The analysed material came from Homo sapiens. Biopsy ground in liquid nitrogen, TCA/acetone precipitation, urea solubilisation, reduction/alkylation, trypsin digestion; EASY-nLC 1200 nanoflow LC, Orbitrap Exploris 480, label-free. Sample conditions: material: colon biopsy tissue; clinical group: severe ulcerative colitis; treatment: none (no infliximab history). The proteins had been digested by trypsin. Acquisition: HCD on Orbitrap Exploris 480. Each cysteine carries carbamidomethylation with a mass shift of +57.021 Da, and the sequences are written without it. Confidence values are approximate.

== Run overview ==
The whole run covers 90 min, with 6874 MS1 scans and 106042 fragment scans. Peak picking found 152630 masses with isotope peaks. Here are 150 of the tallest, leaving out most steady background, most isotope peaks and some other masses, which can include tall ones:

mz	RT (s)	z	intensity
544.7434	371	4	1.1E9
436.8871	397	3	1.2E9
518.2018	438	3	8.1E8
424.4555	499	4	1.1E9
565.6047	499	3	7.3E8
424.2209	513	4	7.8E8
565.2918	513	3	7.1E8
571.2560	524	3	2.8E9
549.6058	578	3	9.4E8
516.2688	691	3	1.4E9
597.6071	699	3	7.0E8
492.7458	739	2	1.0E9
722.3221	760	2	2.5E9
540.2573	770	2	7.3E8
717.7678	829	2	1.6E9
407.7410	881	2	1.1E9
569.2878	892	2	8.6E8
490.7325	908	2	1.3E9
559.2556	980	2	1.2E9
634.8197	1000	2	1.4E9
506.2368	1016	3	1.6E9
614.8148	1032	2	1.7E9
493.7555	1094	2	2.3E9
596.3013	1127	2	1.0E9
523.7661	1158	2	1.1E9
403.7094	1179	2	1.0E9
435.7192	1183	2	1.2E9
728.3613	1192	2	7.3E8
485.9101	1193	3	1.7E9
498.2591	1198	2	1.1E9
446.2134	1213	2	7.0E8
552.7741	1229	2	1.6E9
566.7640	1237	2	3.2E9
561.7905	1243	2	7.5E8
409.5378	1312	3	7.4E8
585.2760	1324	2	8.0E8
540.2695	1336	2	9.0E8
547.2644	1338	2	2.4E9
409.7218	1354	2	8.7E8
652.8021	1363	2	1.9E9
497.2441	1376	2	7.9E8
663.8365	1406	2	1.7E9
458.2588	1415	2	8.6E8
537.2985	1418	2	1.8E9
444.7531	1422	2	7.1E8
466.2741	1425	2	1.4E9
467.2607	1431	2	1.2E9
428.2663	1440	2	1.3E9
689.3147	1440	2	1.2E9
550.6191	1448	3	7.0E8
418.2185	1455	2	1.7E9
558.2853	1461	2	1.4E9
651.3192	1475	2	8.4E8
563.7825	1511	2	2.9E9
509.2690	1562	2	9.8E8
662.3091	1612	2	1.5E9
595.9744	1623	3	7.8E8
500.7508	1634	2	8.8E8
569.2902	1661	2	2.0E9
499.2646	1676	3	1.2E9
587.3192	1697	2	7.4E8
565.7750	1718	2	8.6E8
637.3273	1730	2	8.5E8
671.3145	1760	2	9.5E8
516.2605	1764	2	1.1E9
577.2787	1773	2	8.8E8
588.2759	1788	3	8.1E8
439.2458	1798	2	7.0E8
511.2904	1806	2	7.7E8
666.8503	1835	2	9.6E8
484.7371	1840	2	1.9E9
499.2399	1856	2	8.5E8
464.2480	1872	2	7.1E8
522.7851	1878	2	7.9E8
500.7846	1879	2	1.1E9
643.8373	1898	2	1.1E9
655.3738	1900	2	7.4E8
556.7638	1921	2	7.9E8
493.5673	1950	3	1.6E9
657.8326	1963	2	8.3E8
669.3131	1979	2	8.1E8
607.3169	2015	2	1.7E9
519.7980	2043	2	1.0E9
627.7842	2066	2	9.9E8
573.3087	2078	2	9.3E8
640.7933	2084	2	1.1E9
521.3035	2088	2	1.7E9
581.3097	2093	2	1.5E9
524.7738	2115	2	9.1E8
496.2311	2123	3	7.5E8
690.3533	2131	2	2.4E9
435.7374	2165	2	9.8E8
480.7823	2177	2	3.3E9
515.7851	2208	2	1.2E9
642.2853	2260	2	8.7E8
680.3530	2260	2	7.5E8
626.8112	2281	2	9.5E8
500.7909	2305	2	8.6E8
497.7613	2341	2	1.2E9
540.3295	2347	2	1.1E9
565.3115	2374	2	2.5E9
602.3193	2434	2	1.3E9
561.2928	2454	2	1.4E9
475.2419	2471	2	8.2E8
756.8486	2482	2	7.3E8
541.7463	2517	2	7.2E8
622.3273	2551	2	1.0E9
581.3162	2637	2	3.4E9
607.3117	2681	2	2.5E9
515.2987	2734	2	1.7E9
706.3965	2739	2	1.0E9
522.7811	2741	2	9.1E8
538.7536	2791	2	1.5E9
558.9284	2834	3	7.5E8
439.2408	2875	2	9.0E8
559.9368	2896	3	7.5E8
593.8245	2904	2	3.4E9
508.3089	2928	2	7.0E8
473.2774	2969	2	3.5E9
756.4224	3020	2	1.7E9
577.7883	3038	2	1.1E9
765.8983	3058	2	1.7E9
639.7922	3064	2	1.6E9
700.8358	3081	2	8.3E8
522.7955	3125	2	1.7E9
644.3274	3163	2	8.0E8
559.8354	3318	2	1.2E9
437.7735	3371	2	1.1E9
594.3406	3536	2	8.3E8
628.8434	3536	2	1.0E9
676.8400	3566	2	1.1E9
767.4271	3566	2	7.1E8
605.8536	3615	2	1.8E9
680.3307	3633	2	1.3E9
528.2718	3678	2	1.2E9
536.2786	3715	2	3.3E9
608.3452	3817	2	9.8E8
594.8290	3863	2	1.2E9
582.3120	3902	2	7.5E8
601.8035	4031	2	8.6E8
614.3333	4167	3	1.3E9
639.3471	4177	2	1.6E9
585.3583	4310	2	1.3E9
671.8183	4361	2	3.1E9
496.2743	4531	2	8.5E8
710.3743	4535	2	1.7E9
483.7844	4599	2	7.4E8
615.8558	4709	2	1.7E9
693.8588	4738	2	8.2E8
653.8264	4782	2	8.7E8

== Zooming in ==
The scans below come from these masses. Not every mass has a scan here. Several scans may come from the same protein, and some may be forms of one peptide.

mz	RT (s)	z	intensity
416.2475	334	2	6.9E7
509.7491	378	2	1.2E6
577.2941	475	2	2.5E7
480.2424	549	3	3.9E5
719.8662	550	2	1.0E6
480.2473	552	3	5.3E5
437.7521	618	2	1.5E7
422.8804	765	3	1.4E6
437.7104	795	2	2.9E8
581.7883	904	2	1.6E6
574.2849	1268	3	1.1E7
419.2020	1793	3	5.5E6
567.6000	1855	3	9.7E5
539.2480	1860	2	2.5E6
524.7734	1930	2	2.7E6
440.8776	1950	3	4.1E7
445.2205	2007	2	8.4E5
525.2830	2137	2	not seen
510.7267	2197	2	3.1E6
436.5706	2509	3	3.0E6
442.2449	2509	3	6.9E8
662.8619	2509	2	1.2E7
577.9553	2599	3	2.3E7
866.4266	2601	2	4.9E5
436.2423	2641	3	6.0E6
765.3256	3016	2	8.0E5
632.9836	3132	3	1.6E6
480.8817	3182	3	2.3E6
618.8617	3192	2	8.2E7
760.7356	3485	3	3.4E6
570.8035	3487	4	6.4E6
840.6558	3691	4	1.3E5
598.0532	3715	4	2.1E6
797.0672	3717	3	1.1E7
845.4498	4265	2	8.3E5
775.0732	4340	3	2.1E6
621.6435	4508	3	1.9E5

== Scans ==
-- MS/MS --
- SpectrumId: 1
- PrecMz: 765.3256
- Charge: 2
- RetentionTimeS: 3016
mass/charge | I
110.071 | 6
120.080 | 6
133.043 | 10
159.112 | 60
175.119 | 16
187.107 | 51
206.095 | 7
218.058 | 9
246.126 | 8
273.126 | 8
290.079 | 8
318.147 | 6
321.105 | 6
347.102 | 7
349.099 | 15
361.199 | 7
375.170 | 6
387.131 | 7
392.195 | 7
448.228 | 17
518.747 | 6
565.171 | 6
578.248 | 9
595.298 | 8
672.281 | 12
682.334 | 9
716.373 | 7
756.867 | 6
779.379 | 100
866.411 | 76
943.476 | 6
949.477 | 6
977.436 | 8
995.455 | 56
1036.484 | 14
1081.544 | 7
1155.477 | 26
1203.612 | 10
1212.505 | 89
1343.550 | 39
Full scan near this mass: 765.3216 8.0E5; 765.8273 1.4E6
Assignment: SVMGCESPSFSWR
Match probability: 99%
Protein: Vascular cell adhesion protein 1 (VCAM1, P19320)
Interpreted peaks: 175.119 y1 +R; 361.199 y2 +W; 448.228 y3 +S; 595.298 y4 +F; 682.334 y5 +S; 779.379 y6 +P; 866.411 y7 +S; 995.455 y8 +E; 1155.477 y9 +C; 578.248 y9++; 1212.505 y10 +G; 1343.550 y11 +M; 672.281 y11++; 187.107 b2 +SV; 318.147 b3 +M; 375.170 b4 +G; 977.436 y8-H2O; 159.112 a2; 218.058 int(GC); 290.079 int(CE); 347.102 int(GCE); 349.099 int(MGC); 120.080 immonium F; 133.043 immonium C(cam)

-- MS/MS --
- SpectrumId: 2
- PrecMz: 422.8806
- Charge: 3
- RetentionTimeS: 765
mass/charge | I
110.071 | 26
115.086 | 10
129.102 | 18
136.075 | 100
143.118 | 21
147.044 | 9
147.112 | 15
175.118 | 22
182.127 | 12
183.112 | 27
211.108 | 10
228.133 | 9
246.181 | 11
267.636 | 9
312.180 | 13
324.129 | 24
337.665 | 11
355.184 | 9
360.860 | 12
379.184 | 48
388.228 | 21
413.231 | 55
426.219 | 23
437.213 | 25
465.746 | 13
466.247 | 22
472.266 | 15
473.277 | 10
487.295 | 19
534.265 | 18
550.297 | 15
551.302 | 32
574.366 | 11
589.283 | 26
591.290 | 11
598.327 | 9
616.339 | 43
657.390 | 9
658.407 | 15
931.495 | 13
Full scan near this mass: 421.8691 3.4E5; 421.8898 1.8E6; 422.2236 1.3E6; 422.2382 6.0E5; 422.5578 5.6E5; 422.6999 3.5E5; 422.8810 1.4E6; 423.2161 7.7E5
Assignment: DAHLLQYNHR
Match probability: 99%
Protein: Galectin-3 (LGALS3, P17931)
Interpreted peaks: 175.118 y1 +R; 312.180 y2 +H; 426.219 y3 +N; 589.283 y4 +Y; 360.860 y8+++; 324.129 b3 +DAH; 437.213 b4 +L; 550.297 b5 +L; 110.071 immonium H; 136.075 immonium Y

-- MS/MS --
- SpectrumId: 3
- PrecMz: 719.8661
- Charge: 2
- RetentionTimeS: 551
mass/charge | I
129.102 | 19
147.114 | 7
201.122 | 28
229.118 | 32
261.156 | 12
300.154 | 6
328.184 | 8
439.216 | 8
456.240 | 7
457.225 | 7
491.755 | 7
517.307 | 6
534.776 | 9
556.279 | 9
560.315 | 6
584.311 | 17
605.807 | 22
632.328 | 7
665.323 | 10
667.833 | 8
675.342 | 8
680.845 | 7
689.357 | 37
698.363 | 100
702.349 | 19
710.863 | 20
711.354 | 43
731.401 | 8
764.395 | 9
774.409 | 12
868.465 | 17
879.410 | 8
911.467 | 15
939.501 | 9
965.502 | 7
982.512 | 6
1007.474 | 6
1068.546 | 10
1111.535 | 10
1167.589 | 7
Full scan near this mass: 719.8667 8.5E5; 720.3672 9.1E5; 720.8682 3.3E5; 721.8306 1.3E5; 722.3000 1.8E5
Assignment: EVVEAHVDQK[+43.0058]NK
Match probability: 90%
Protein: Glutamine amidotransferase-like class 1 domain-containing protein 3, mitochondrial (GATD3, P0DPI2)
Interpreted peaks: 147.114 y1 +K; 261.156 y2 +N; 560.315 y4 +QK[+43.0058]; 675.342 y5 +D; 774.409 y6 +V; 911.467 y7 +H; 456.240 y7++; 982.512 y8 +A; 491.755 y8++; 1111.535 y9 +E; 556.279 y9++; 605.807 y10++ +V; 229.118 b2 +EV; 328.184 b3 +V; 457.225 b4 +E; 665.323 b6 +AH; 764.395 b7 +V; 879.410 b8 +D; 1007.474 b9 +Q; 129.102 y1-H2O; 439.216 b4-H2O; 201.122 a2; 710.863 precursor-H2O++; 711.354 precursor-NH3++; 300.154 int(VEA)

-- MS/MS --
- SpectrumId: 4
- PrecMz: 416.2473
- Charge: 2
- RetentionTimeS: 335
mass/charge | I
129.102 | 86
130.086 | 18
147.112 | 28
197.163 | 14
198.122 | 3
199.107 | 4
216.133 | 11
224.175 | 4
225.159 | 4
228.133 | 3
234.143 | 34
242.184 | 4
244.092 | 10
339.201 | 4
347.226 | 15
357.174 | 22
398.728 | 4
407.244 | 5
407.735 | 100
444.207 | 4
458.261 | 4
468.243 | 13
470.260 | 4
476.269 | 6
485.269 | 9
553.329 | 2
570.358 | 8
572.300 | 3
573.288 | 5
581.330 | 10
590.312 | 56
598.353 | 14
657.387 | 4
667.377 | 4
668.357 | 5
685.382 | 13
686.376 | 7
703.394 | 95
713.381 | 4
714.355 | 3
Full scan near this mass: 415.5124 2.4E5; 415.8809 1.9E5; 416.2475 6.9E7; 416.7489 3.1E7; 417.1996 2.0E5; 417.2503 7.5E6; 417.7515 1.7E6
Assignment: KLNEISK
Match probability: 98%
Protein: Galectin-3 (LGALS3, P17931) (or a close relative)
Interpreted peaks: 147.112 y1 +K; 234.143 y2 +S; 347.226 y3 +I; 476.269 y4 +E; 590.312 y5 +N; 703.394 y6 +L; 242.184 b2 +KL; 485.269 b4 +NE; 598.353 b5 +I; 685.382 b6 +S; 129.102 y1-H2O; 130.086 y1-NH3; 216.133 y2-H2O; 458.261 y4-H2O; 572.300 y5-H2O; 573.288 y5-NH3; 224.175 b2-H2O; 225.159 b2-NH3; 339.201 b3-NH3; 468.243 b4-NH3; 581.330 b5-NH3; 667.377 b6-H2O; 668.357 b6-NH3; 570.358 a5; 657.387 a6; 407.244 precursor-H2O++; 407.735 precursor-NH3++; 228.133 int(LN); 244.092 int(NE); 357.174 int(LNE); 444.207 int(NEIS); 470.260 int(LNEI)

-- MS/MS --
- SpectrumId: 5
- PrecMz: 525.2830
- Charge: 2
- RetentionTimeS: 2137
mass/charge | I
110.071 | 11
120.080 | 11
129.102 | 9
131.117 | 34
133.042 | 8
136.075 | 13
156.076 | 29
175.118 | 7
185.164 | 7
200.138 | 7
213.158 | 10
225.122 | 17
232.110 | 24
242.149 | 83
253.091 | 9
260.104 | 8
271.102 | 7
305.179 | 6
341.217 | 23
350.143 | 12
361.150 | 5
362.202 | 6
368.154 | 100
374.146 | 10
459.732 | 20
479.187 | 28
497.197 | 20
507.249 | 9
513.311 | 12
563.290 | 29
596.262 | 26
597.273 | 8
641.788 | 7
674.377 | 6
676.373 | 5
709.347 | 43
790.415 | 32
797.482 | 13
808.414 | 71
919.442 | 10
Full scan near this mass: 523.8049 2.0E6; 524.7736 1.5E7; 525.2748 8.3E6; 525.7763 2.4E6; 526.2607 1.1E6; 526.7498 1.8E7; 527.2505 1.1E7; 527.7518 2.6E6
Assignment: IQVLVEPDH
Match probability: 99%
Protein: Galectin-3 (LGALS3, P17931)
Interpreted peaks: 156.076 y1 +H; 271.102 y2 +D; 368.154 y3 +P; 497.197 y4 +E; 596.262 y5 +V; 709.347 y6 +L; 808.414 y7 +V; 242.149 b2 +IQ; 341.217 b3 +V; 253.091 y2-H2O; 350.143 y3-H2O; 479.187 y4-H2O; 919.442 y8-NH3; 459.732 y8-H2O++; 225.122 b2-NH3; 185.164 int(VL-CO); 213.158 int(VL); 110.071 immonium H

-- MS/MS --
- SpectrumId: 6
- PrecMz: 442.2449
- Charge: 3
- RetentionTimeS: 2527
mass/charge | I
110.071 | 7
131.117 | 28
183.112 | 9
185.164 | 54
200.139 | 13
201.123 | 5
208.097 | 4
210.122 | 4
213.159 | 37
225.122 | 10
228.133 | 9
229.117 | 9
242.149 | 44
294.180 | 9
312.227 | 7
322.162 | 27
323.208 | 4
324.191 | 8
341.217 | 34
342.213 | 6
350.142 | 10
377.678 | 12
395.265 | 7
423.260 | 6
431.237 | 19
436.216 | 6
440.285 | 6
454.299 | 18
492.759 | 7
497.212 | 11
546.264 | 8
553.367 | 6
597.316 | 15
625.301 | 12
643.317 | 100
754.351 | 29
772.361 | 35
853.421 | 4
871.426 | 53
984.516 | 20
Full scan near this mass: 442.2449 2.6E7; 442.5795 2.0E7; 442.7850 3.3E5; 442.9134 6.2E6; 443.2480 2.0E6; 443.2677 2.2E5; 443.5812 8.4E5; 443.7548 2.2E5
Relative to scan 5, the neutral mass is about 275.16 Da heavier. Shared peaks include that scan's b2 and b3. Shifted by that mass: scan 5's y1 to 431.237 (y3 here), y2 to 546.264 (y4 here), y3 to 643.317 (y5 here), y4 to 772.361 (y6 here), y5 to 871.426 (y7 here).
Assignment: IQVLVEPDHFK
Match probability: 99%
Protein: Galectin-3 (LGALS3, P17931)
Interpreted peaks: 294.180 y2 +FK; 431.237 y3 +H; 546.264 y4 +D; 643.317 y5 +P; 322.162 y5++; 772.361 y6 +E; 871.426 y7 +V; 436.216 y7++; 984.516 y8 +L; 492.759 y8++; 242.149 b2 +IQ; 341.217 b3 +V; 454.299 b4 +L; 553.367 b5 +V; 625.301 y5-H2O; 754.351 y6-H2O; 377.678 y6-H2O++; 853.421 y7-H2O; 597.316 y10-H2O++; 225.122 b2-NH3; 323.208 b3-H2O; 324.191 b3-NH3; 185.164 int(VL-CO); 200.139 int(QV-CO); 201.123 int(VE-CO); 213.159 int(VL); 228.133 int(QV); 229.117 int(VE); 312.227 int(VLV); 350.142 int(PDH); 440.285 int(QVLV); 497.212 int(PDHF); 110.071 immonium H

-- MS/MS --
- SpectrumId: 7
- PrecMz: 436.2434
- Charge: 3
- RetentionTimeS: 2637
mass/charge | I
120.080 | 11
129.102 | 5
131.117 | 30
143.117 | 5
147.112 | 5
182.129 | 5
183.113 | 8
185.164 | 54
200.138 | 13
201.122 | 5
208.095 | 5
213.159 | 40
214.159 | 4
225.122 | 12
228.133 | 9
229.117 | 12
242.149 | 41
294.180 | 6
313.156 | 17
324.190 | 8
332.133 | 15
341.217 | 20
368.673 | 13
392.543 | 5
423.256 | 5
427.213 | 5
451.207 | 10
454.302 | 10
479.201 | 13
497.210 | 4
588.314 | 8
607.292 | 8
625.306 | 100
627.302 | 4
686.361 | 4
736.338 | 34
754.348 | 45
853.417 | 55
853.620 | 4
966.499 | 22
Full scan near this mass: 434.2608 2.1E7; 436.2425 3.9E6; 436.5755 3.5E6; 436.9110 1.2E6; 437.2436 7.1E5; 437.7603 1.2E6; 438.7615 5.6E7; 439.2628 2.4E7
Against scan 6, this peptide measures about 18.00 Da lighter. The peaks in common include that scan's b2, b3, b4 and y2. Shifted by that mass, divided by the ion's charge: that scan's y5 to 625.306, y5++ to 313.156, y6 to 754.348, y7 to 853.417, y7++ to 427.213.
Assignment: IQVLVEPD[-18.0106]HFK
Match probability: 85%
Close rivals: anything else (15%)
Protein: Galectin-3 (LGALS3, P17931)
Interpreted peaks: 147.112 y1 +K; 294.180 y2 +F; 625.306 y5 +PD[-18.0106]H; 313.156 y5++; 754.348 y6 +E; 853.417 y7 +V; 427.213 y7++; 966.499 y8 +L; 242.149 b2 +IQ; 341.217 b3 +V; 454.302 b4 +L; 129.102 y1-H2O; 607.292 y5-H2O; 736.338 y6-H2O; 368.673 y6-H2O++; 588.314 y10-H2O++; 225.122 b2-NH3; 324.190 b3-NH3; 185.164 int(VL-CO); 200.138 int(QV-CO); 201.122 int(VE-CO); 213.159 int(VL); 228.133 int(QV); 229.117 int(VE); 332.133 int(PD[-18.0106]H); 479.201 int(PD[-18.0106]HF); 120.080 immonium F

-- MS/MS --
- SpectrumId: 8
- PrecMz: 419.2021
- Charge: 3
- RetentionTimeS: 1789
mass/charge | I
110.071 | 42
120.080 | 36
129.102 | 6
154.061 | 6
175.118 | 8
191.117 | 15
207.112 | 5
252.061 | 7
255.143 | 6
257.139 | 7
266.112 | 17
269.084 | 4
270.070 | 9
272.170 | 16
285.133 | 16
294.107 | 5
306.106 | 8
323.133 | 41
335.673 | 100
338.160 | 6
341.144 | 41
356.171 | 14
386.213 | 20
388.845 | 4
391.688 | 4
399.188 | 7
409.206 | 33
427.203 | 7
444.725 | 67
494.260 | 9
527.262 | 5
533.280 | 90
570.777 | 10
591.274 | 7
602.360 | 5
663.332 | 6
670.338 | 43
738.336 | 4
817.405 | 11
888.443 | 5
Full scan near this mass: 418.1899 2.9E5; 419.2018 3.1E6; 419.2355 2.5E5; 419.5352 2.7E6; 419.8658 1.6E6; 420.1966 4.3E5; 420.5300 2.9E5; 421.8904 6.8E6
Assignment: GND[-18.0106]VAFHFNPR
Match probability: 70%
Close rivals: anything else (30%)
Protein: Galectin-3 (LGALS3, P17931), if the peptide is right
Interpreted peaks: 175.118 y1 +R; 272.170 y2 +P; 386.213 y3 +N; 533.280 y4 +F; 670.338 y5 +H; 335.673 y5++; 817.405 y6 +F; 409.206 y6++; 888.443 y7 +A; 444.725 y7++; 494.260 y8++ +V; 269.084 b3 +GND[-18.0106]; 255.143 y2-NH3; 591.274 y10-NH3++; 154.061 b2-H2O; 252.061 b3-NH3; 257.139 int(FH-CO); 285.133 int(FH); 356.171 int(AFH); 110.071 immonium H; 120.080 immonium F

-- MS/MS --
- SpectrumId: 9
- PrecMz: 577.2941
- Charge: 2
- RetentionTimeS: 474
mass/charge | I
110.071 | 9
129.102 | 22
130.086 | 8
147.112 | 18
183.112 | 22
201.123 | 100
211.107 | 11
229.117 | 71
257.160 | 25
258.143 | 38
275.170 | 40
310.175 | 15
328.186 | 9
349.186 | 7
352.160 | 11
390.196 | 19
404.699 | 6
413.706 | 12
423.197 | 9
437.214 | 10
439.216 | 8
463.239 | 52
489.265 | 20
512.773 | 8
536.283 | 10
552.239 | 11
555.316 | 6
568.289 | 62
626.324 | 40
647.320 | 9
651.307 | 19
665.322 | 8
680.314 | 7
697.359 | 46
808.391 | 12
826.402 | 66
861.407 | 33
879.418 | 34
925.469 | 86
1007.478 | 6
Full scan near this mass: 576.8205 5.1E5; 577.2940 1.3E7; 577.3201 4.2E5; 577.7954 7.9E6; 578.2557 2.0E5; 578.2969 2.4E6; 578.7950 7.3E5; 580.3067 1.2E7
Relative to scan 3, the neutral mass is about 285.14 Da lighter. The peaks in common include scan 3's b2, b3, b6, b8, b9 and y1. Moved by the same mass: that scan's y4 to 275.170 (y2 here), y5 to 390.196 (y3 here), y6 to 489.265 (y4 here), y7 to 626.324 (y5 here), y8 to 697.359 (y6 here).
Assignment: EVVEAHVDQK
Match probability: 99%
Protein: Glutamine amidotransferase-like class 1 domain-containing protein 3, mitochondrial (GATD3, P0DPI2)
Interpreted peaks: 147.112 y1 +K; 275.170 y2 +Q; 390.196 y3 +D; 489.265 y4 +V; 626.324 y5 +H; 697.359 y6 +A; 349.186 y6++; 826.402 y7 +E; 413.706 y7++; 925.469 y8 +V; 463.239 y8++; 512.773 y9++ +V; 229.117 b2 +EV; 328.186 b3 +V; 665.322 b6 +EAH; 879.418 b8 +VD; 1007.478 b9 +Q; 129.102 y1-H2O; 130.086 y1-NH3; 257.160 y2-H2O; 258.143 y2-NH3; 808.391 y7-H2O; 404.699 y7-H2O++; 211.107 b2-H2O; 310.175 b3-H2O; 439.216 b4-H2O; 861.407 b8-H2O; 201.123 a2; 568.289 precursor-H2O++; 352.160 int(HVD); 423.197 int(AHVD); 437.214 int(VEAH); 110.071 immonium H

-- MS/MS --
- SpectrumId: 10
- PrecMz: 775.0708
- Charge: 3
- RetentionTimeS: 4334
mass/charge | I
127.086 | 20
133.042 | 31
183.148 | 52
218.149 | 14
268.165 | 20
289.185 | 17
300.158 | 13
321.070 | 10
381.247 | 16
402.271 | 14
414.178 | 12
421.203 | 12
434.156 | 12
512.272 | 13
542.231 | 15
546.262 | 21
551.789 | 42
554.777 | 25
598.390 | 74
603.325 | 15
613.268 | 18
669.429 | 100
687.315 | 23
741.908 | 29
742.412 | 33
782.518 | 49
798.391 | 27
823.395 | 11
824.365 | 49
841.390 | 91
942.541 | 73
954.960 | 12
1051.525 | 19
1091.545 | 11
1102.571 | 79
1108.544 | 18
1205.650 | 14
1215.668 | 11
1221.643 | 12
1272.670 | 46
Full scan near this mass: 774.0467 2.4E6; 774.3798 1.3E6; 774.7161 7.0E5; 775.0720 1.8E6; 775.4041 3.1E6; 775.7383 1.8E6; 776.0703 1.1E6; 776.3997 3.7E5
Assignment: EFHQAGK[+43.0058]PIGLCCIAPVLAAK
Match probability: 90%
Protein: Glutamine amidotransferase-like class 1 domain-containing protein 3, mitochondrial (GATD3, P0DPI2)
Interpreted peaks: 218.149 y2 +AK; 289.185 y3 +A; 402.271 y4 +L; 598.390 y6 +PV; 669.429 y7 +A; 782.518 y8 +I; 942.541 y9 +C; 1102.571 y10 +C; 551.789 y10++; 1215.668 y11 +L; 1272.670 y12 +G; 741.908 y14++ +PI; 414.178 b3 +EFH; 542.231 b4 +Q; 613.268 b5 +A; 841.390 b7 +GK[+43.0058]; 421.203 b7++; 1051.525 b9 +PI; 1108.544 b10 +G; 554.777 b10++; 1221.643 b11 +L; 823.395 b7-H2O; 824.365 b7-NH3; 1091.545 b10-NH3; 546.262 b10-NH3++; 268.165 int(PIG); 321.070 int(CC); 381.247 int(PIGL); 133.042 immonium C(cam); 742.412 y14++ iso1

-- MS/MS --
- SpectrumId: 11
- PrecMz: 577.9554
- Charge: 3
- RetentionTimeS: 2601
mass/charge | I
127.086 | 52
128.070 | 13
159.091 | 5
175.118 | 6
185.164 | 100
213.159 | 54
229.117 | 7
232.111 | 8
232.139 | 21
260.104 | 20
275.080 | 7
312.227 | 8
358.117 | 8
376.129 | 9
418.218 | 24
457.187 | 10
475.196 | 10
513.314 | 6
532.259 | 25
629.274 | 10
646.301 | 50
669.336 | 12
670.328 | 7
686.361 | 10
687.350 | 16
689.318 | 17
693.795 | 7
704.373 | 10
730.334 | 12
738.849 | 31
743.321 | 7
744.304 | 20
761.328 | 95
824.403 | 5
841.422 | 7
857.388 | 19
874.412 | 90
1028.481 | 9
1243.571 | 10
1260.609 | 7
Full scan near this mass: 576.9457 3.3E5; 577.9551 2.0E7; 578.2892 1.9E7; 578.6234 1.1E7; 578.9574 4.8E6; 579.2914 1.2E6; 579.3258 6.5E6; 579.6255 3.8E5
Assignment: VIVCNTK[+43.0058]LDNNWGR
Match probability: 90%
Protein: Galectin-3 (LGALS3, P17931)
Interpreted peaks: 175.118 y1 +R; 232.139 y2 +G; 418.218 y3 +W; 532.259 y4 +N; 646.301 y5 +N; 761.328 y6 +D; 874.412 y7 +L; 1260.609 y10 +NTK[+43.0058]; 213.159 b2 +VI; 312.227 b3 +V; 687.350 b6 +CNT; 629.274 y5-NH3; 743.321 y6-H2O; 744.304 y6-NH3; 857.388 y7-NH3; 1028.481 y8-NH3; 1243.571 y10-NH3; 669.336 b6-H2O; 841.422 b7-NH3; 185.164 a2; 229.117 int(LD); 232.111 int(VC-CO); 260.104 int(VC); 275.080 int(CN); 358.117 int(CNT-H2O); 376.129 int(CNT); 475.196 int(VCNT); 159.091 immonium W

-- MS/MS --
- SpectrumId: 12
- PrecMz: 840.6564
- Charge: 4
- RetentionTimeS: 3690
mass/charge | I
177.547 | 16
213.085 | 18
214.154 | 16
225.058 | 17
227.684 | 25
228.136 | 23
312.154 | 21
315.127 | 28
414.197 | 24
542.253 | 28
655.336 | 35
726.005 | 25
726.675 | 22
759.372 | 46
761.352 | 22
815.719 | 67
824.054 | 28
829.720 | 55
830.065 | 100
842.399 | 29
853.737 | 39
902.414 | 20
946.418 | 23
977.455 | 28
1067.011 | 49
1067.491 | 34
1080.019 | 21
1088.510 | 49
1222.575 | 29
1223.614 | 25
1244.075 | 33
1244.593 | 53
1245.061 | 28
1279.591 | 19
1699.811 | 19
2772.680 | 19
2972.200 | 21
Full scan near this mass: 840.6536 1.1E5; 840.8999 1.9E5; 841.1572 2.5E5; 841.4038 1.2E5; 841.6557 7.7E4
Assignment: GGAEVQIFAPDVPQMHVIDHTK[+43.0058]GQPSEGESR
Match probability: 25%
Close rivals: anything else (75%)
Protein: Glutamine amidotransferase-like class 1 domain-containing protein 3, mitochondrial (GATD3, P0DPI2), if the peptide is right
Interpreted peaks: 946.418 y9; 1088.510 y19++; 726.005 y19+++; 1244.075 y22++ +PDV; 829.720 y22+++; 1279.591 y23++ +A; 902.414 y24+++ +F; 315.127 b4; 414.197 b5 +V; 542.253 b6 +Q; 655.336 b7 +I; 1067.491 b11-H2O; 312.154 int(PDV)

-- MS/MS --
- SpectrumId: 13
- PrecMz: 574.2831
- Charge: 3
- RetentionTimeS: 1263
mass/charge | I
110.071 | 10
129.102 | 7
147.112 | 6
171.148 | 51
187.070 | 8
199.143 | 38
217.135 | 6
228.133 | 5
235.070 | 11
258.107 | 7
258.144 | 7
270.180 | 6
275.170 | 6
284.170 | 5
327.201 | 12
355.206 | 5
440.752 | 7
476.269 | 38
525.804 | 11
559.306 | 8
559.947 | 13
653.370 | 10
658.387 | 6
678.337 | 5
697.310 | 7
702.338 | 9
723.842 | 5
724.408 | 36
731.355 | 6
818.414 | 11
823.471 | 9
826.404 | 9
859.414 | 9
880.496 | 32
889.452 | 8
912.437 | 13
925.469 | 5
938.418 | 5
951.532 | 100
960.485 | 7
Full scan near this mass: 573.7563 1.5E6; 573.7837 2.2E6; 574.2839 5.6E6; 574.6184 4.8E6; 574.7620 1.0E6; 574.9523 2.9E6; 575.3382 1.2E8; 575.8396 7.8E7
Assignment: HCVK[+43.0058]EVVEAHVDQK
Match probability: 30%
Close rivals: [+43.0058]-HCVKEVVEAHVDQK (10%); anything else (60%)
Localization is not certain.
Protein: Glutamine amidotransferase-like class 1 domain-containing protein 3, mitochondrial (GATD3, P0DPI2), if the peptide is right
Interpreted peaks for the first candidate: 147.112 y1 +K; 275.170 y2 +Q; 826.404 y7; 925.469 y8 +V; 697.310 b5; 723.842 b12++; 129.102 y1-H2O; 258.144 y2-NH3; 110.071 immonium H

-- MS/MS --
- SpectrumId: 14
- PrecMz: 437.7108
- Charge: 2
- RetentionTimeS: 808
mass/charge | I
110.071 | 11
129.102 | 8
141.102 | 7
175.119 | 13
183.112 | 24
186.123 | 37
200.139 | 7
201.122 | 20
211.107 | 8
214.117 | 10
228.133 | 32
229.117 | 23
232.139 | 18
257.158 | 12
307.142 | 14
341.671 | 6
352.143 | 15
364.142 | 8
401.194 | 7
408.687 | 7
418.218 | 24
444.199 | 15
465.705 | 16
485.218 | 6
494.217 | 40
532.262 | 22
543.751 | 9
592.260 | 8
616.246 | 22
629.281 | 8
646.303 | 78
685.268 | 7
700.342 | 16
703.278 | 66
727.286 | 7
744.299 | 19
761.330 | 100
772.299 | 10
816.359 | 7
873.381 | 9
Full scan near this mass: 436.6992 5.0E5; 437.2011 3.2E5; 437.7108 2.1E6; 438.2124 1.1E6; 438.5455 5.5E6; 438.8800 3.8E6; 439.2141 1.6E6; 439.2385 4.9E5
Against scan 11, this peptide measures about 857.44 Da lighter. Shared peaks include scan 11's y1, y2, y3, y4, y5 and y6.
Assignment: LDNNWGR
Match probability: 99%
Protein: Galectin-3 (LGALS3, P17931)
Interpreted peaks: 175.119 y1 +R; 232.139 y2 +G; 418.218 y3 +W; 532.262 y4 +N; 646.303 y5 +N; 761.330 y6 +D; 229.117 b2 +LD; 401.194 y3-NH3; 629.281 y5-NH3; 744.299 y6-NH3; 211.107 b2-H2O; 201.122 a2
Likely also present: INVGGGLSGDHCK (3+), giving 228.133 b2; 307.142 y2; 444.199 y3; 616.246 y5; 703.278 y6; 816.359 y7; 873.381 y8

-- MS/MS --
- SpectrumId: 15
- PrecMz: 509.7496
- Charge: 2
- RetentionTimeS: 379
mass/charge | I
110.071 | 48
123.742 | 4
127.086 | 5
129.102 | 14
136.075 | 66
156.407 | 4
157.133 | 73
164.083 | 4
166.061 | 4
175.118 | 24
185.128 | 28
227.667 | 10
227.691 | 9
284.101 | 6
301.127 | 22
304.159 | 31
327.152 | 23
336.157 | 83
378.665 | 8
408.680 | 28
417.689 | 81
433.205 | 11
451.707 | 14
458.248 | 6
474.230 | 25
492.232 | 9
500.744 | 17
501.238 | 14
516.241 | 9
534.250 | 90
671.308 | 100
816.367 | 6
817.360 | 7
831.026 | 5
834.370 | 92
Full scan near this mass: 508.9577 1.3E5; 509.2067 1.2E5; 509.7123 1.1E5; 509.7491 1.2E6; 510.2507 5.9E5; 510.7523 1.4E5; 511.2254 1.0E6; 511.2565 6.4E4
Assignment: ALYHTEER
Match probability: 99%
Protein: Inorganic pyrophosphatase 2, mitochondrial (PPA2, Q9H2U2)
Interpreted peaks: 175.118 y1 +R; 304.159 y2 +E; 433.205 y3 +E; 534.250 y4 +T; 671.308 y5 +H; 336.157 y5++; 834.370 y6 +Y; 417.689 y6++; 474.230 y7++ +L; 185.128 b2 +AL; 516.241 y4-H2O; 327.152 y5-H2O++; 816.367 y6-H2O; 408.680 y6-H2O++; 157.133 a2; 500.744 precursor-H2O++; 501.238 precursor-NH3++; 301.127 int(YH); 110.071 immonium H; 136.075 immonium Y

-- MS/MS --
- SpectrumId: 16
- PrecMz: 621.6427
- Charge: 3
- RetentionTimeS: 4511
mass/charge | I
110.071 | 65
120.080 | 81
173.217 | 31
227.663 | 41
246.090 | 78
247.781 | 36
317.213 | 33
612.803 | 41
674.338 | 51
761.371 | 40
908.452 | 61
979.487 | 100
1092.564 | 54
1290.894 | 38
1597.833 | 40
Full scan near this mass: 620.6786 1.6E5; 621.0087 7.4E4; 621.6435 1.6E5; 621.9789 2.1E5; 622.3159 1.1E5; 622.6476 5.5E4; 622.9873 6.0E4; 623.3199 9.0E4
Assignment: MNIFQHLAFSDVDVAR
Match probability: 90%
Protein: Plasma kallikrein (KLKB1, P03952)
Interpreted peaks: 674.338 y6; 761.371 y7 +S; 908.452 y8 +F; 979.487 y9 +A; 1092.564 y10 +L; 246.090 b2 +MN; 110.071 immonium H; 120.080 immonium F

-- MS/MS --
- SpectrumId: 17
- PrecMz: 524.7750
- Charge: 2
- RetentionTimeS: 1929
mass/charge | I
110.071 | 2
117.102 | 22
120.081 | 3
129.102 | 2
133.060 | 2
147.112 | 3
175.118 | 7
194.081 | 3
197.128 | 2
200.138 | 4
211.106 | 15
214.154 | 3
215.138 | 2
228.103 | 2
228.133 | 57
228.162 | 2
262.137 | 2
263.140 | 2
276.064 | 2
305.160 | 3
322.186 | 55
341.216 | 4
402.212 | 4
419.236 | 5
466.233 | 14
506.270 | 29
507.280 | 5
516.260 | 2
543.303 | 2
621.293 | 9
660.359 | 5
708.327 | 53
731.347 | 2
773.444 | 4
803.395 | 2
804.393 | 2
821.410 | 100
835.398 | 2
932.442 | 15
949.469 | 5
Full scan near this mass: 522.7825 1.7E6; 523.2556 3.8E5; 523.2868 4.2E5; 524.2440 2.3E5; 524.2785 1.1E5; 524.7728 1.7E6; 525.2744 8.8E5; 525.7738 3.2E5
Assignment: VQISDSPFR
Match probability: 99%
Protein: Inorganic pyrophosphatase 2, mitochondrial (PPA2, Q9H2U2)
Interpreted peaks: 175.118 y1 +R; 322.186 y2 +F; 419.236 y3 +P; 506.270 y4 +S; 621.293 y5 +D; 708.327 y6 +S; 821.410 y7 +I; 949.469 y8 +Q; 228.133 b2 +VQ; 341.216 b3 +I; 305.160 y2-NH3; 402.212 y3-NH3; 803.395 y7-H2O; 932.442 y8-NH3; 466.233 y8-H2O++; 211.106 b2-NH3; 200.138 a2; 516.260 precursor-NH3++; 120.081 immonium F

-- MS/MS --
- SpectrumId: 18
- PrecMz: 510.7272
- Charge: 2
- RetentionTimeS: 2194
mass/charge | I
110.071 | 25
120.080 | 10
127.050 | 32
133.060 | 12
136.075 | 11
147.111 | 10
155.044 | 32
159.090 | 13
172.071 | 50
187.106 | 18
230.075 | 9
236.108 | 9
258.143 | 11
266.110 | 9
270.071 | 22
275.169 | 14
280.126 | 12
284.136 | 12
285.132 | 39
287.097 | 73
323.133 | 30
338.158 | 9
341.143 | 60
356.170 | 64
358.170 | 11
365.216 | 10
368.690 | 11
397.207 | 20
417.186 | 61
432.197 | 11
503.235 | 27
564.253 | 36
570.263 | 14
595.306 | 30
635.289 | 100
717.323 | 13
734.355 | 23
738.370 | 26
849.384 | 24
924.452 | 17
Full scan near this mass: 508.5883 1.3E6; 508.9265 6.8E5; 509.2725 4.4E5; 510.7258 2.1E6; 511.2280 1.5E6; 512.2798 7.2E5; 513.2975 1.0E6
Assignment: GNDVAFHFN
Match probability: 99%
Protein: Galectin-3 (LGALS3, P17931)
Interpreted peaks: 133.060 y1 +N; 280.126 y2 +F; 417.186 y3 +H; 564.253 y4 +F; 635.289 y5 +A; 734.355 y6 +V; 849.384 y7 +D; 172.071 b2 +GN; 287.097 b3 +D; 717.323 y6-NH3; 155.044 b2-NH3; 270.071 b3-NH3; 230.075 int(ND); 285.132 int(FH); 356.170 int(AFH); 432.197 int(FHF); 503.235 int(AFHF); 110.071 immonium H; 120.080 immonium F

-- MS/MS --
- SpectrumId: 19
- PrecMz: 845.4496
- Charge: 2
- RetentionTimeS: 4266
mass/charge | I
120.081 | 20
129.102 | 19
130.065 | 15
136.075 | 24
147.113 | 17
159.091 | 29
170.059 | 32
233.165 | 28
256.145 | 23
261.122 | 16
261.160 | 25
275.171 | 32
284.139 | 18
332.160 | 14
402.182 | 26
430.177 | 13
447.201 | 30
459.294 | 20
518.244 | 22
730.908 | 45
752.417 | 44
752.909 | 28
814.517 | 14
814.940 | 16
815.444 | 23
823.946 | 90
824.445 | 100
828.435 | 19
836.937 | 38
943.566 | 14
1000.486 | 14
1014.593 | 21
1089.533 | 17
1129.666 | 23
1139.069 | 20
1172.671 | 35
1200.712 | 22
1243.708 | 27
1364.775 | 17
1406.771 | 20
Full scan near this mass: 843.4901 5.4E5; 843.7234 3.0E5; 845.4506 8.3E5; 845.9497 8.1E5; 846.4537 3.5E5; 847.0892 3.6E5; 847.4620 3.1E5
Assignment: WPYAGTAEAIK[+43.0058]ALGAK
Match probability: 85%
Close rivals: anything else (15%)
Protein: Glutamine amidotransferase-like class 1 domain-containing protein 3, mitochondrial (GATD3, P0DPI2)
Interpreted peaks: 147.113 y1 +K; 275.171 y3 +GA; 459.294 y5 +AL; 814.517 y8 +AIK[+43.0058]; 943.566 y9 +E; 1014.593 y10 +A; 1172.671 y12 +GT; 1243.708 y13 +A; 1406.771 y14 +Y; 752.417 y15++ +P; 284.139 b2 +WP; 447.201 b3 +Y; 518.244 b4 +A; 129.102 y1-H2O; 256.145 a2; 836.937 precursor-NH3++; 332.160 int(PYA); 136.075 immonium Y; 159.091 immonium W

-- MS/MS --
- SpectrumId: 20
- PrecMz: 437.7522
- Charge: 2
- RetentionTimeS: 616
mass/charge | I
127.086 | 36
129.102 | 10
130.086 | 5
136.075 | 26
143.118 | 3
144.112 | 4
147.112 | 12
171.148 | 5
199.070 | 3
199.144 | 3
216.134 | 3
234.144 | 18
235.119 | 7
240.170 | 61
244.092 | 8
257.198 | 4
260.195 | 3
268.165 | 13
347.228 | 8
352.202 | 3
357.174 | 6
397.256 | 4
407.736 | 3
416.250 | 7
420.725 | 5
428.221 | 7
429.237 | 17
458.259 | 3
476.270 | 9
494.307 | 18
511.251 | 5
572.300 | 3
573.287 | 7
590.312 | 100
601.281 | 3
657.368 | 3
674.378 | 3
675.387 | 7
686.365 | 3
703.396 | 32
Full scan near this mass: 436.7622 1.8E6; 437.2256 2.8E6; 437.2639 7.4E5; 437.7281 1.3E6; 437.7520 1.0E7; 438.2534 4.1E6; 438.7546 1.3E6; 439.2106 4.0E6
Compared with scan 4, this peptide measures about 43.01 Da heavier. Recurring here: that scan's y1, y2, y3, y4, y5 and y6.
Assignment: K[+43.0058]LNEISK
Match probability: 80%
Close rivals: [+43.0058]-KLNEISK (5%)
Localization is not certain.
Protein: Galectin-3 (LGALS3, P17931) (or a close relative)
Interpreted peaks for the first candidate: 147.112 y1 +K; 234.144 y2 +S; 347.228 y3 +I; 476.270 y4 +E; 590.312 y5 +N; 703.396 y6 +L; 352.202 y6++; 129.102 y1-H2O; 130.086 y1-NH3; 216.134 y2-H2O; 458.259 y4-H2O; 572.300 y5-H2O; 573.287 y5-NH3; 686.365 y6-NH3; 268.165 b2-NH3; 511.251 b4-NH3; 144.112 a1; 257.198 a2; 429.237 precursor-NH3++; 244.092 int(NE); 357.174 int(LNE)

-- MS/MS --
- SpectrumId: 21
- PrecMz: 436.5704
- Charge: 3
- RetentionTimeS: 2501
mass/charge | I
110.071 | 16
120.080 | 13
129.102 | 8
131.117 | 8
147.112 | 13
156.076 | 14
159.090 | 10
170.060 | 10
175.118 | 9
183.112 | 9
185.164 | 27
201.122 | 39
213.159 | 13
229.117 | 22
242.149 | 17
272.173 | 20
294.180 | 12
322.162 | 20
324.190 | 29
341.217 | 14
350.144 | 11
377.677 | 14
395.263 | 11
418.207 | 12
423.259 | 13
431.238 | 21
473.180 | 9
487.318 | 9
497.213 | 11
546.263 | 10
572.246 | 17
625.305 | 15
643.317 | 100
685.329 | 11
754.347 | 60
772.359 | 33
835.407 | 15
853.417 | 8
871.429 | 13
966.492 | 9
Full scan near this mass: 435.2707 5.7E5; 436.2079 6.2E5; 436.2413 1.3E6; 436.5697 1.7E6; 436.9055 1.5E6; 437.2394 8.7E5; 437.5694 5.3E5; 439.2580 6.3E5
Assignment: not identified

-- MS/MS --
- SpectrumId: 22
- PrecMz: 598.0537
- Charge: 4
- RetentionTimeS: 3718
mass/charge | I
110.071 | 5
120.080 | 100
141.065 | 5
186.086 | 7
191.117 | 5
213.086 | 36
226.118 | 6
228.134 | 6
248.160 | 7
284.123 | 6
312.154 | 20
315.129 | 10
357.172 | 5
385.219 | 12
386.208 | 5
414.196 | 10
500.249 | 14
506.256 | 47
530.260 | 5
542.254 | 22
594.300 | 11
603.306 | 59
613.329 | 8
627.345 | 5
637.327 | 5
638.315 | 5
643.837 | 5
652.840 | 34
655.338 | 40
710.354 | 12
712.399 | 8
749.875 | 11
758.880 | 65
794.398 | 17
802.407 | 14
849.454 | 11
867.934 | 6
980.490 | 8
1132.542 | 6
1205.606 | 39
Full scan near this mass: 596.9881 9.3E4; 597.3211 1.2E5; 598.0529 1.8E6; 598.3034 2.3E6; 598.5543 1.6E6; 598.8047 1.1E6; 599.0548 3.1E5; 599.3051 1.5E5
Assignment: GGAEVQIFAPDVPQMHVIDHTK
Match probability: 99%
Protein: Glutamine amidotransferase-like class 1 domain-containing protein 3, mitochondrial (GATD3, P0DPI2)
Interpreted peaks: 248.160 y2 +TK; 385.219 y3 +H; 500.249 y4 +D; 613.329 y5 +I; 712.399 y6 +V; 849.454 y7 +H; 980.490 y8 +M; 1205.606 y10 +PQ; 603.306 y10++; 652.840 y11++ +V; 710.354 y12++ +D; 758.880 y13++ +P; 506.256 y13+++; 794.398 y14++ +A; 867.934 y15++ +F; 186.086 b3 +GGA; 315.129 b4 +E; 414.196 b5 +V; 542.254 b6 +Q; 655.338 b7 +I; 802.407 b8 +F; 594.300 y10-H2O++; 643.837 y11-H2O++; 749.875 y13-H2O++; 637.327 b7-H2O; 638.315 b7-NH3; 627.345 a7; 213.086 int(PD); 226.118 int(PQ); 228.134 int(VQ); 284.123 int(APD); 312.154 int(PDV); 110.071 immonium H; 120.080 immonium F

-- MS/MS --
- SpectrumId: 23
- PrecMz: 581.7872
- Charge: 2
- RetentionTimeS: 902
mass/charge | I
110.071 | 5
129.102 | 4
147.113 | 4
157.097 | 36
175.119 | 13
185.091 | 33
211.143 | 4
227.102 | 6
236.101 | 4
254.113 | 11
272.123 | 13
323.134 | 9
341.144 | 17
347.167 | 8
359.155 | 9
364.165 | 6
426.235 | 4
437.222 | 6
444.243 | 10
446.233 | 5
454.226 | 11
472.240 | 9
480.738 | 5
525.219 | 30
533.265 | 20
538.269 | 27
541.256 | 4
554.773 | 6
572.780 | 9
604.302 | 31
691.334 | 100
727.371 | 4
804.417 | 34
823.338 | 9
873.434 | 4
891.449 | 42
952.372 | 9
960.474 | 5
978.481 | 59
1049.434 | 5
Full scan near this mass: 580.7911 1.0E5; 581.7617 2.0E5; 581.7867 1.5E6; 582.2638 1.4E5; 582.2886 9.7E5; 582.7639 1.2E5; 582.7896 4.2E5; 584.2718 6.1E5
Assignment: SPSSLSASVGDR
Match probability: 99%
Protein: Immunoglobulin kappa variable 1D-13 (IGKV1D-13, A0A0B4J2D9) (or a close relative)
Interpreted peaks: 175.119 y1 +R; 347.167 y3 +GD; 446.233 y4 +V; 533.265 y5 +S; 604.302 y6 +A; 691.334 y7 +S; 804.417 y8 +L; 891.449 y9 +S; 978.481 y10 +S; 538.269 y11++ +P; 185.091 b2 +SP; 272.123 b3 +S; 359.155 b4 +S; 472.240 b5 +L; 873.434 b10; 437.222 y9-H2O++; 960.474 y10-H2O; 480.738 y10-H2O++; 254.113 b3-H2O; 341.144 b4-H2O; 454.226 b5-H2O; 541.256 b6-H2O; 157.097 a2; 444.243 a5; 572.780 precursor-H2O++

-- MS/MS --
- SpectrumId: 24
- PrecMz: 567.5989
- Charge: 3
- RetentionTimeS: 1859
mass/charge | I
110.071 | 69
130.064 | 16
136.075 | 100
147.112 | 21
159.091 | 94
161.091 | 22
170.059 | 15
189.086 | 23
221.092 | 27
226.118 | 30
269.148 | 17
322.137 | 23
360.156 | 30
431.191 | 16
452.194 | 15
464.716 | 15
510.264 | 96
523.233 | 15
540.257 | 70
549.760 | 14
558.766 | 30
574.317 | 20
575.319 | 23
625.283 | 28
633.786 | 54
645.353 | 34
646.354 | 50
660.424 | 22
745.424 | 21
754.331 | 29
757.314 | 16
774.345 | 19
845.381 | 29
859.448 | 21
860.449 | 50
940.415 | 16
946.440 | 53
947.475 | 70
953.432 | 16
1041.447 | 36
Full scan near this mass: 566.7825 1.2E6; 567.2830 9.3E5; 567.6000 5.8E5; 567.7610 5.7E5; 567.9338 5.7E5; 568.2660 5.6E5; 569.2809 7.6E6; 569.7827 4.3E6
Assignment: YGTLPQTWEDPHEK
Match probability: 99%
Protein: Inorganic pyrophosphatase 2, mitochondrial (PPA2, Q9H2U2)
Interpreted peaks: 147.112 y1 +K; 510.264 y4 +PHE; 625.283 y5 +D; 754.331 y6 +E; 940.415 y7 +W; 1041.447 y8 +T; 633.786 y10++ +PQ; 221.092 b2 +YG; 322.137 b3 +T; 947.475 b8; 226.118 int(PQ); 757.314 int(PQTWED); 110.071 immonium H; 136.075 immonium Y; 159.091 immonium W

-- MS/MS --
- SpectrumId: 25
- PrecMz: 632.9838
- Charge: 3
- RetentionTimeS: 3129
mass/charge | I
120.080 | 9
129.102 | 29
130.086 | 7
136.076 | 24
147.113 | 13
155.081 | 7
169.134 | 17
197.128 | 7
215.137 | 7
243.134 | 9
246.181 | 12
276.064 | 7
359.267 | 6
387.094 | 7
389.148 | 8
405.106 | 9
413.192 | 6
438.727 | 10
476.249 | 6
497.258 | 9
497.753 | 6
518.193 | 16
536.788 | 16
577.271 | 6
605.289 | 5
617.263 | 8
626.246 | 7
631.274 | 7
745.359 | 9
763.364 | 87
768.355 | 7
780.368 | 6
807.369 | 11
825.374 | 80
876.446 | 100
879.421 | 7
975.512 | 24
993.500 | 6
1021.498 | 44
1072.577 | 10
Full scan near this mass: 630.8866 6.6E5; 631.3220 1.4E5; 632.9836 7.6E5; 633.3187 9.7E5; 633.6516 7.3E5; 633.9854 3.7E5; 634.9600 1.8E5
Assignment: AKFEEYGPVIECDIVK
Match probability: 99%
Protein: RNA-binding protein 4 (RBM4, Q9BWF3) (or a close relative)
Interpreted peaks: 147.113 y1 +K; 246.181 y2 +V; 359.267 y3 +I; 763.364 y6 +ECD; 876.446 y7 +I; 438.727 y7++; 975.512 y8 +V; 1072.577 y9 +P; 536.788 y9++; 476.249 b4; 605.289 b5 +E; 768.355 b6 +Y; 825.374 b7 +G; 413.192 b7++; 1021.498 b9 +PV; 129.102 y1-H2O; 130.086 y1-NH3; 745.359 y6-H2O; 807.369 b7-H2O; 993.500 a9; 155.081 int(GP); 169.134 int(PV-CO); 197.128 int(PV); 215.137 int(IE-CO); 243.134 int(IE); 276.064 int(CD); 387.094 int(ECD-H2O); 389.148 int(CDI); 405.106 int(ECD); 518.193 int(IECD); 120.080 immonium F; 136.076 immonium Y

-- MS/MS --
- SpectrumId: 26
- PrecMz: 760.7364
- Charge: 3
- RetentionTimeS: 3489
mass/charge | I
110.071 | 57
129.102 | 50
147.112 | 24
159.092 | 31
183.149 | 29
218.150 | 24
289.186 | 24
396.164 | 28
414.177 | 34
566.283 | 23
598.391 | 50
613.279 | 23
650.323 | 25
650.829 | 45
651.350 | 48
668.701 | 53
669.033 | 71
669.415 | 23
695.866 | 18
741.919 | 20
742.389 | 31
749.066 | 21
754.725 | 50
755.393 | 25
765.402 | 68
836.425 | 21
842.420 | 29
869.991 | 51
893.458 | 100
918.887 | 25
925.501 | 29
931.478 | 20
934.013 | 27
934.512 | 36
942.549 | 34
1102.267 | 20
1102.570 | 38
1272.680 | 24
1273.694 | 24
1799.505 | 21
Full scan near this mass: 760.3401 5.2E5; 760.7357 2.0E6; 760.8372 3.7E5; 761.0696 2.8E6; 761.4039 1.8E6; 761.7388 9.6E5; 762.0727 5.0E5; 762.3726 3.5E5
Against scan 10, the neutral mass is about 43.00 Da lighter. Shared peaks include that scan's b5, y2, y3, y6, y9, y10, y12 and y14++.
Assignment: EFHQAGKPIGLCCIAPVLAAK
Match probability: 99%
Protein: Glutamine amidotransferase-like class 1 domain-containing protein 3, mitochondrial (GATD3, P0DPI2)
Interpreted peaks: 147.112 y1 +K; 218.150 y2 +A; 289.186 y3 +A; 598.391 y6 +PVL; 942.549 y9 +CIA; 1102.570 y10 +C; 1272.680 y12 +GL; 741.919 y14++ +PI; 869.991 y17++ +AGK; 934.013 y18++ +Q; 668.701 y19+++ +H; 414.177 b3 +EFH; 613.279 b5 +QA; 129.102 y1-H2O; 925.501 y9-NH3; 396.164 b3-H2O; 754.725 precursor-H2O+++; 110.071 immonium H; 669.033 y19+++ iso1; 934.512 y18++ iso1; 1273.694 y12 iso1

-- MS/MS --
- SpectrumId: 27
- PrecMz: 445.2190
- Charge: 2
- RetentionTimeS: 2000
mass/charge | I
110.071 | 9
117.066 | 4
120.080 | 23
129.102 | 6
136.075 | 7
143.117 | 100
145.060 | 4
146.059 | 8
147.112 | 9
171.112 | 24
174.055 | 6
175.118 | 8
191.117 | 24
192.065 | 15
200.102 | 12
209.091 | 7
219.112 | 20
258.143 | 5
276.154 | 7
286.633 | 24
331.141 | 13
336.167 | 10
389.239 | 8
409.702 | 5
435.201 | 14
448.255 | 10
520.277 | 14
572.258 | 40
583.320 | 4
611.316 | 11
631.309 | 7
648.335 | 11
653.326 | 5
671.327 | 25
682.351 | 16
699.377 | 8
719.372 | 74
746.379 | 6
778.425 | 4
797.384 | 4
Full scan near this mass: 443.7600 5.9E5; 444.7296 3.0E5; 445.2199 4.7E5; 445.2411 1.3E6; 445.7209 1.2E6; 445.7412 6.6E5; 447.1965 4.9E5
Assignment: AFVHMER
Match probability: 98%
Protein: RNA-binding protein 4 (RBM4, Q9BWF3) (or a close relative)
Interpreted peaks: 175.118 y1 +R; 435.201 y3 +ME; 572.258 y4 +H; 286.633 y4++; 671.327 y5 +V; 336.167 y5++; 409.702 y6++ +F; 219.112 b2 +AF; 191.117 a2; 110.071 immonium H; 120.080 immonium F

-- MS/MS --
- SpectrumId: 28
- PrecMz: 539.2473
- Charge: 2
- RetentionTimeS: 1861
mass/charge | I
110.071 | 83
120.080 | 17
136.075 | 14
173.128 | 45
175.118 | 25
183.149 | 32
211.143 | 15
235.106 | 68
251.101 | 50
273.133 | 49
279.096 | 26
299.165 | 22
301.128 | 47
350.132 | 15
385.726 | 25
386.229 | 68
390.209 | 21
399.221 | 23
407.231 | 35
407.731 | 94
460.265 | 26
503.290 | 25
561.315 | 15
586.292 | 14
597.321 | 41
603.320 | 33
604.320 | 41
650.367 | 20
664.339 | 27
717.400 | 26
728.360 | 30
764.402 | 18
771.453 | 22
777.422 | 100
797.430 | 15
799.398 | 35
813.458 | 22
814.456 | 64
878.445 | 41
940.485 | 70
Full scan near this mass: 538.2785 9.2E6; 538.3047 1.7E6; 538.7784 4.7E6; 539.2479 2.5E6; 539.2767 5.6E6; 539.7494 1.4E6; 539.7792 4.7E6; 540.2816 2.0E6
Assignment: DYAMHWVR
Match probability: 99%
Protein: Immunoglobulin heavy variable 3-43D (IGHV3-43D, P0DP04) (or a close relative)
Interpreted peaks: 175.118 y1 +R; 460.265 y3 +WV; 597.321 y4 +H; 299.165 y4++; 728.360 y5 +M; 799.398 y6 +A; 279.096 b2 +DY; 350.132 b3 +A; 251.101 a2; 110.071 immonium H; 136.075 immonium Y

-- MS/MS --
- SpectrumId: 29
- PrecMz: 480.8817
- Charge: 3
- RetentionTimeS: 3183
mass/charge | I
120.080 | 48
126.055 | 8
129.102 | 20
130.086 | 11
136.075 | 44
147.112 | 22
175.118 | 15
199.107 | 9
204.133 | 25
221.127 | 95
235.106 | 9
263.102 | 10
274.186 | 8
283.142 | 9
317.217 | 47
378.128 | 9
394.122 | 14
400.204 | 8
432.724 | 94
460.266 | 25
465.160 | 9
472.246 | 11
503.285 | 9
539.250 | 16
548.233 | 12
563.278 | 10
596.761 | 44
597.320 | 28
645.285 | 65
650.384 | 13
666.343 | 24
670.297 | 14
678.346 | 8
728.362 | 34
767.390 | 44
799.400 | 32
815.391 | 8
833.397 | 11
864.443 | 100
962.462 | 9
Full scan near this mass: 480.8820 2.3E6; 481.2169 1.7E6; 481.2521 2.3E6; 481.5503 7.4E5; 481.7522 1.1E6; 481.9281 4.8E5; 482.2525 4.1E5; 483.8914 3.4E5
Against scan 28, the neutral mass is about 363.14 Da heavier. Shared peaks include that scan's y1, y3, y4, y5 and y6.
Assignment: TFDDYAMHWVR
Match probability: 99%
Protein: Immunoglobulin heavy variable 3-43D (IGHV3-43D, P0DP04) (or a close relative)
Interpreted peaks: 175.118 y1 +R; 274.186 y2 +V; 460.266 y3 +W; 597.320 y4 +H; 728.362 y5 +M; 799.400 y6 +A; 400.204 y6++; 962.462 y7 +Y; 539.250 y8++ +D; 596.761 y9++ +D; 670.297 y10++ +F; 221.127 a2; 235.106 int(YA); 263.102 int(FD); 378.128 int(FDD); 394.122 int(DDY); 465.160 int(DDYA); 120.080 immonium F; 136.075 immonium Y

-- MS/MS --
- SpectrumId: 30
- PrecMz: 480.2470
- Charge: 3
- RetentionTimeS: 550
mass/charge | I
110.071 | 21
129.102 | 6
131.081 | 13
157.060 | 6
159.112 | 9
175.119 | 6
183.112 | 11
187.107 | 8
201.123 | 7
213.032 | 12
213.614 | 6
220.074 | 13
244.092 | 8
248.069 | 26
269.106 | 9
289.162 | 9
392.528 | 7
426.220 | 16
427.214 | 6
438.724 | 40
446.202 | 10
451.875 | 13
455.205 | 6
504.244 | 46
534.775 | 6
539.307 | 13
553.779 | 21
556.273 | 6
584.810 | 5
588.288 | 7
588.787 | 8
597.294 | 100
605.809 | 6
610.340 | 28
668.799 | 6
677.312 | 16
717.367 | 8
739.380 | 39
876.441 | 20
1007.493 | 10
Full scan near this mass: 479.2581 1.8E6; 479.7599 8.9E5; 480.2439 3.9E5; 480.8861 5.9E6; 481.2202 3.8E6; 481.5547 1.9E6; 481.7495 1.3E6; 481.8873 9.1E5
Assignment: unassigned

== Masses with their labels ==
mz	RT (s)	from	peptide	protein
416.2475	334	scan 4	KLNEISK	LGALS3 (or a close relative)
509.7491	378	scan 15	ALYHTEER	PPA2
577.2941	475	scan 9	EVVEAHVDQK	GATD3
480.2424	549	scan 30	unknown	-
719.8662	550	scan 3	EVVEAHVDQK[+43.0058]NK	GATD3
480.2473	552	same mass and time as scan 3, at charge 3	EVVEAHVDQK[+43.0058]NK	GATD3
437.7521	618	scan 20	K[+43.0058]LNEISK (site uncertain)	LGALS3 (or a close relative)
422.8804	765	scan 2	DAHLLQYNHR	LGALS3
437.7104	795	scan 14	LDNNWGR	LGALS3
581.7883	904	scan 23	SPSSLSASVGDR	IGKV1D-13 (or a close relative)
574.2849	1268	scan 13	HCVK[+43.0058]EVVEAHVDQK (only a guess)	GATD3, if the peptide is right
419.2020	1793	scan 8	GND[-18.0106]VAFHFNPR (uncertain)	LGALS3, if the peptide is right
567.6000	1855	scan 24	YGTLPQTWEDPHEK	PPA2
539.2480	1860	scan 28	DYAMHWVR	IGHV3-43D (or a close relative)
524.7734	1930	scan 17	VQISDSPFR	PPA2
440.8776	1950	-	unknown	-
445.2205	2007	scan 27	AFVHMER	RBM4 (or a close relative)
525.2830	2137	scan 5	IQVLVEPDH	LGALS3
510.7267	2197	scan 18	GNDVAFHFN	LGALS3
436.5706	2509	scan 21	unknown	-
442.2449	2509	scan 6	IQVLVEPDHFK	LGALS3
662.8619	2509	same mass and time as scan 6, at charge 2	IQVLVEPDHFK	LGALS3
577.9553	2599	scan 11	VIVCNTK[+43.0058]LDNNWGR	LGALS3
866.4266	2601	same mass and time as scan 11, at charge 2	VIVCNTK[+43.0058]LDNNWGR	LGALS3
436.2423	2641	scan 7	IQVLVEPD[-18.0106]HFK	LGALS3
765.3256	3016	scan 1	SVMGCESPSFSWR	VCAM1
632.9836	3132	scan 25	AKFEEYGPVIECDIVK	RBM4 (or a close relative)
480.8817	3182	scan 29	TFDDYAMHWVR	IGHV3-43D (or a close relative)
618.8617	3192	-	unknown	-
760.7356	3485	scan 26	EFHQAGKPIGLCCIAPVLAAK	GATD3
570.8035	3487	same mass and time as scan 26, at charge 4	EFHQAGKPIGLCCIAPVLAAK	GATD3
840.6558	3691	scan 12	GGAEVQIFAPDVPQMHVIDHTK[+43.0058]GQPSEGESR (only a guess)	GATD3, if the peptide is right
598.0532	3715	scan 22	GGAEVQIFAPDVPQMHVIDHTK	GATD3
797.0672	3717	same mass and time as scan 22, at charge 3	GGAEVQIFAPDVPQMHVIDHTK	GATD3
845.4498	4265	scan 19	WPYAGTAEAIK[+43.0058]ALGAK	GATD3
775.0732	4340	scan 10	EFHQAGK[+43.0058]PIGLCCIAPVLAAK	GATD3
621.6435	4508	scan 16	MNIFQHLAFSDVDVAR	KLKB1

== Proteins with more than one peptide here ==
- Scans 2, 4, 5, 6, 7, 11, 14, 18 and 20: 7 peptides of Galectin-3 (LGALS3, P17931). These scans cover residues 152-160, 170-183, 200-210, 215-224 and 227-233 of its 250 residues. 1 of the peptides could also come from a close relative. Scan 8 may belong here too.
- Scans 3, 9, 10, 19, 22 and 26: 5 peptides of Glutamine amidotransferase-like class 1 domain-containing protein 3, mitochondrial (GATD3, P0DPI2). These scans cover residues 73-94, 165-185, 204-219 and 224-235 of its 268 residues. Scans 12 and 13 may belong here too.
- Scans 15, 17 and 24: 3 peptides of Inorganic pyrophosphatase 2, mitochondrial (PPA2, Q9H2U2). These scans cover residues 33-40, 142-155 and 293-301 of its 334 residues.
- Scans 25 and 27: 2 peptides of RNA-binding protein 4 (RBM4, Q9BWF3). These scans cover residues 96-111 and 114-120 of its 364 residues. Each could also come from a close relative.
- Scans 28 and 29: 2 peptides of Immunoglobulin heavy variable 3-43D (IGHV3-43D, P0DP04). These scans cover residues 47-57 of its 118 residues. Each could also come from a close relative.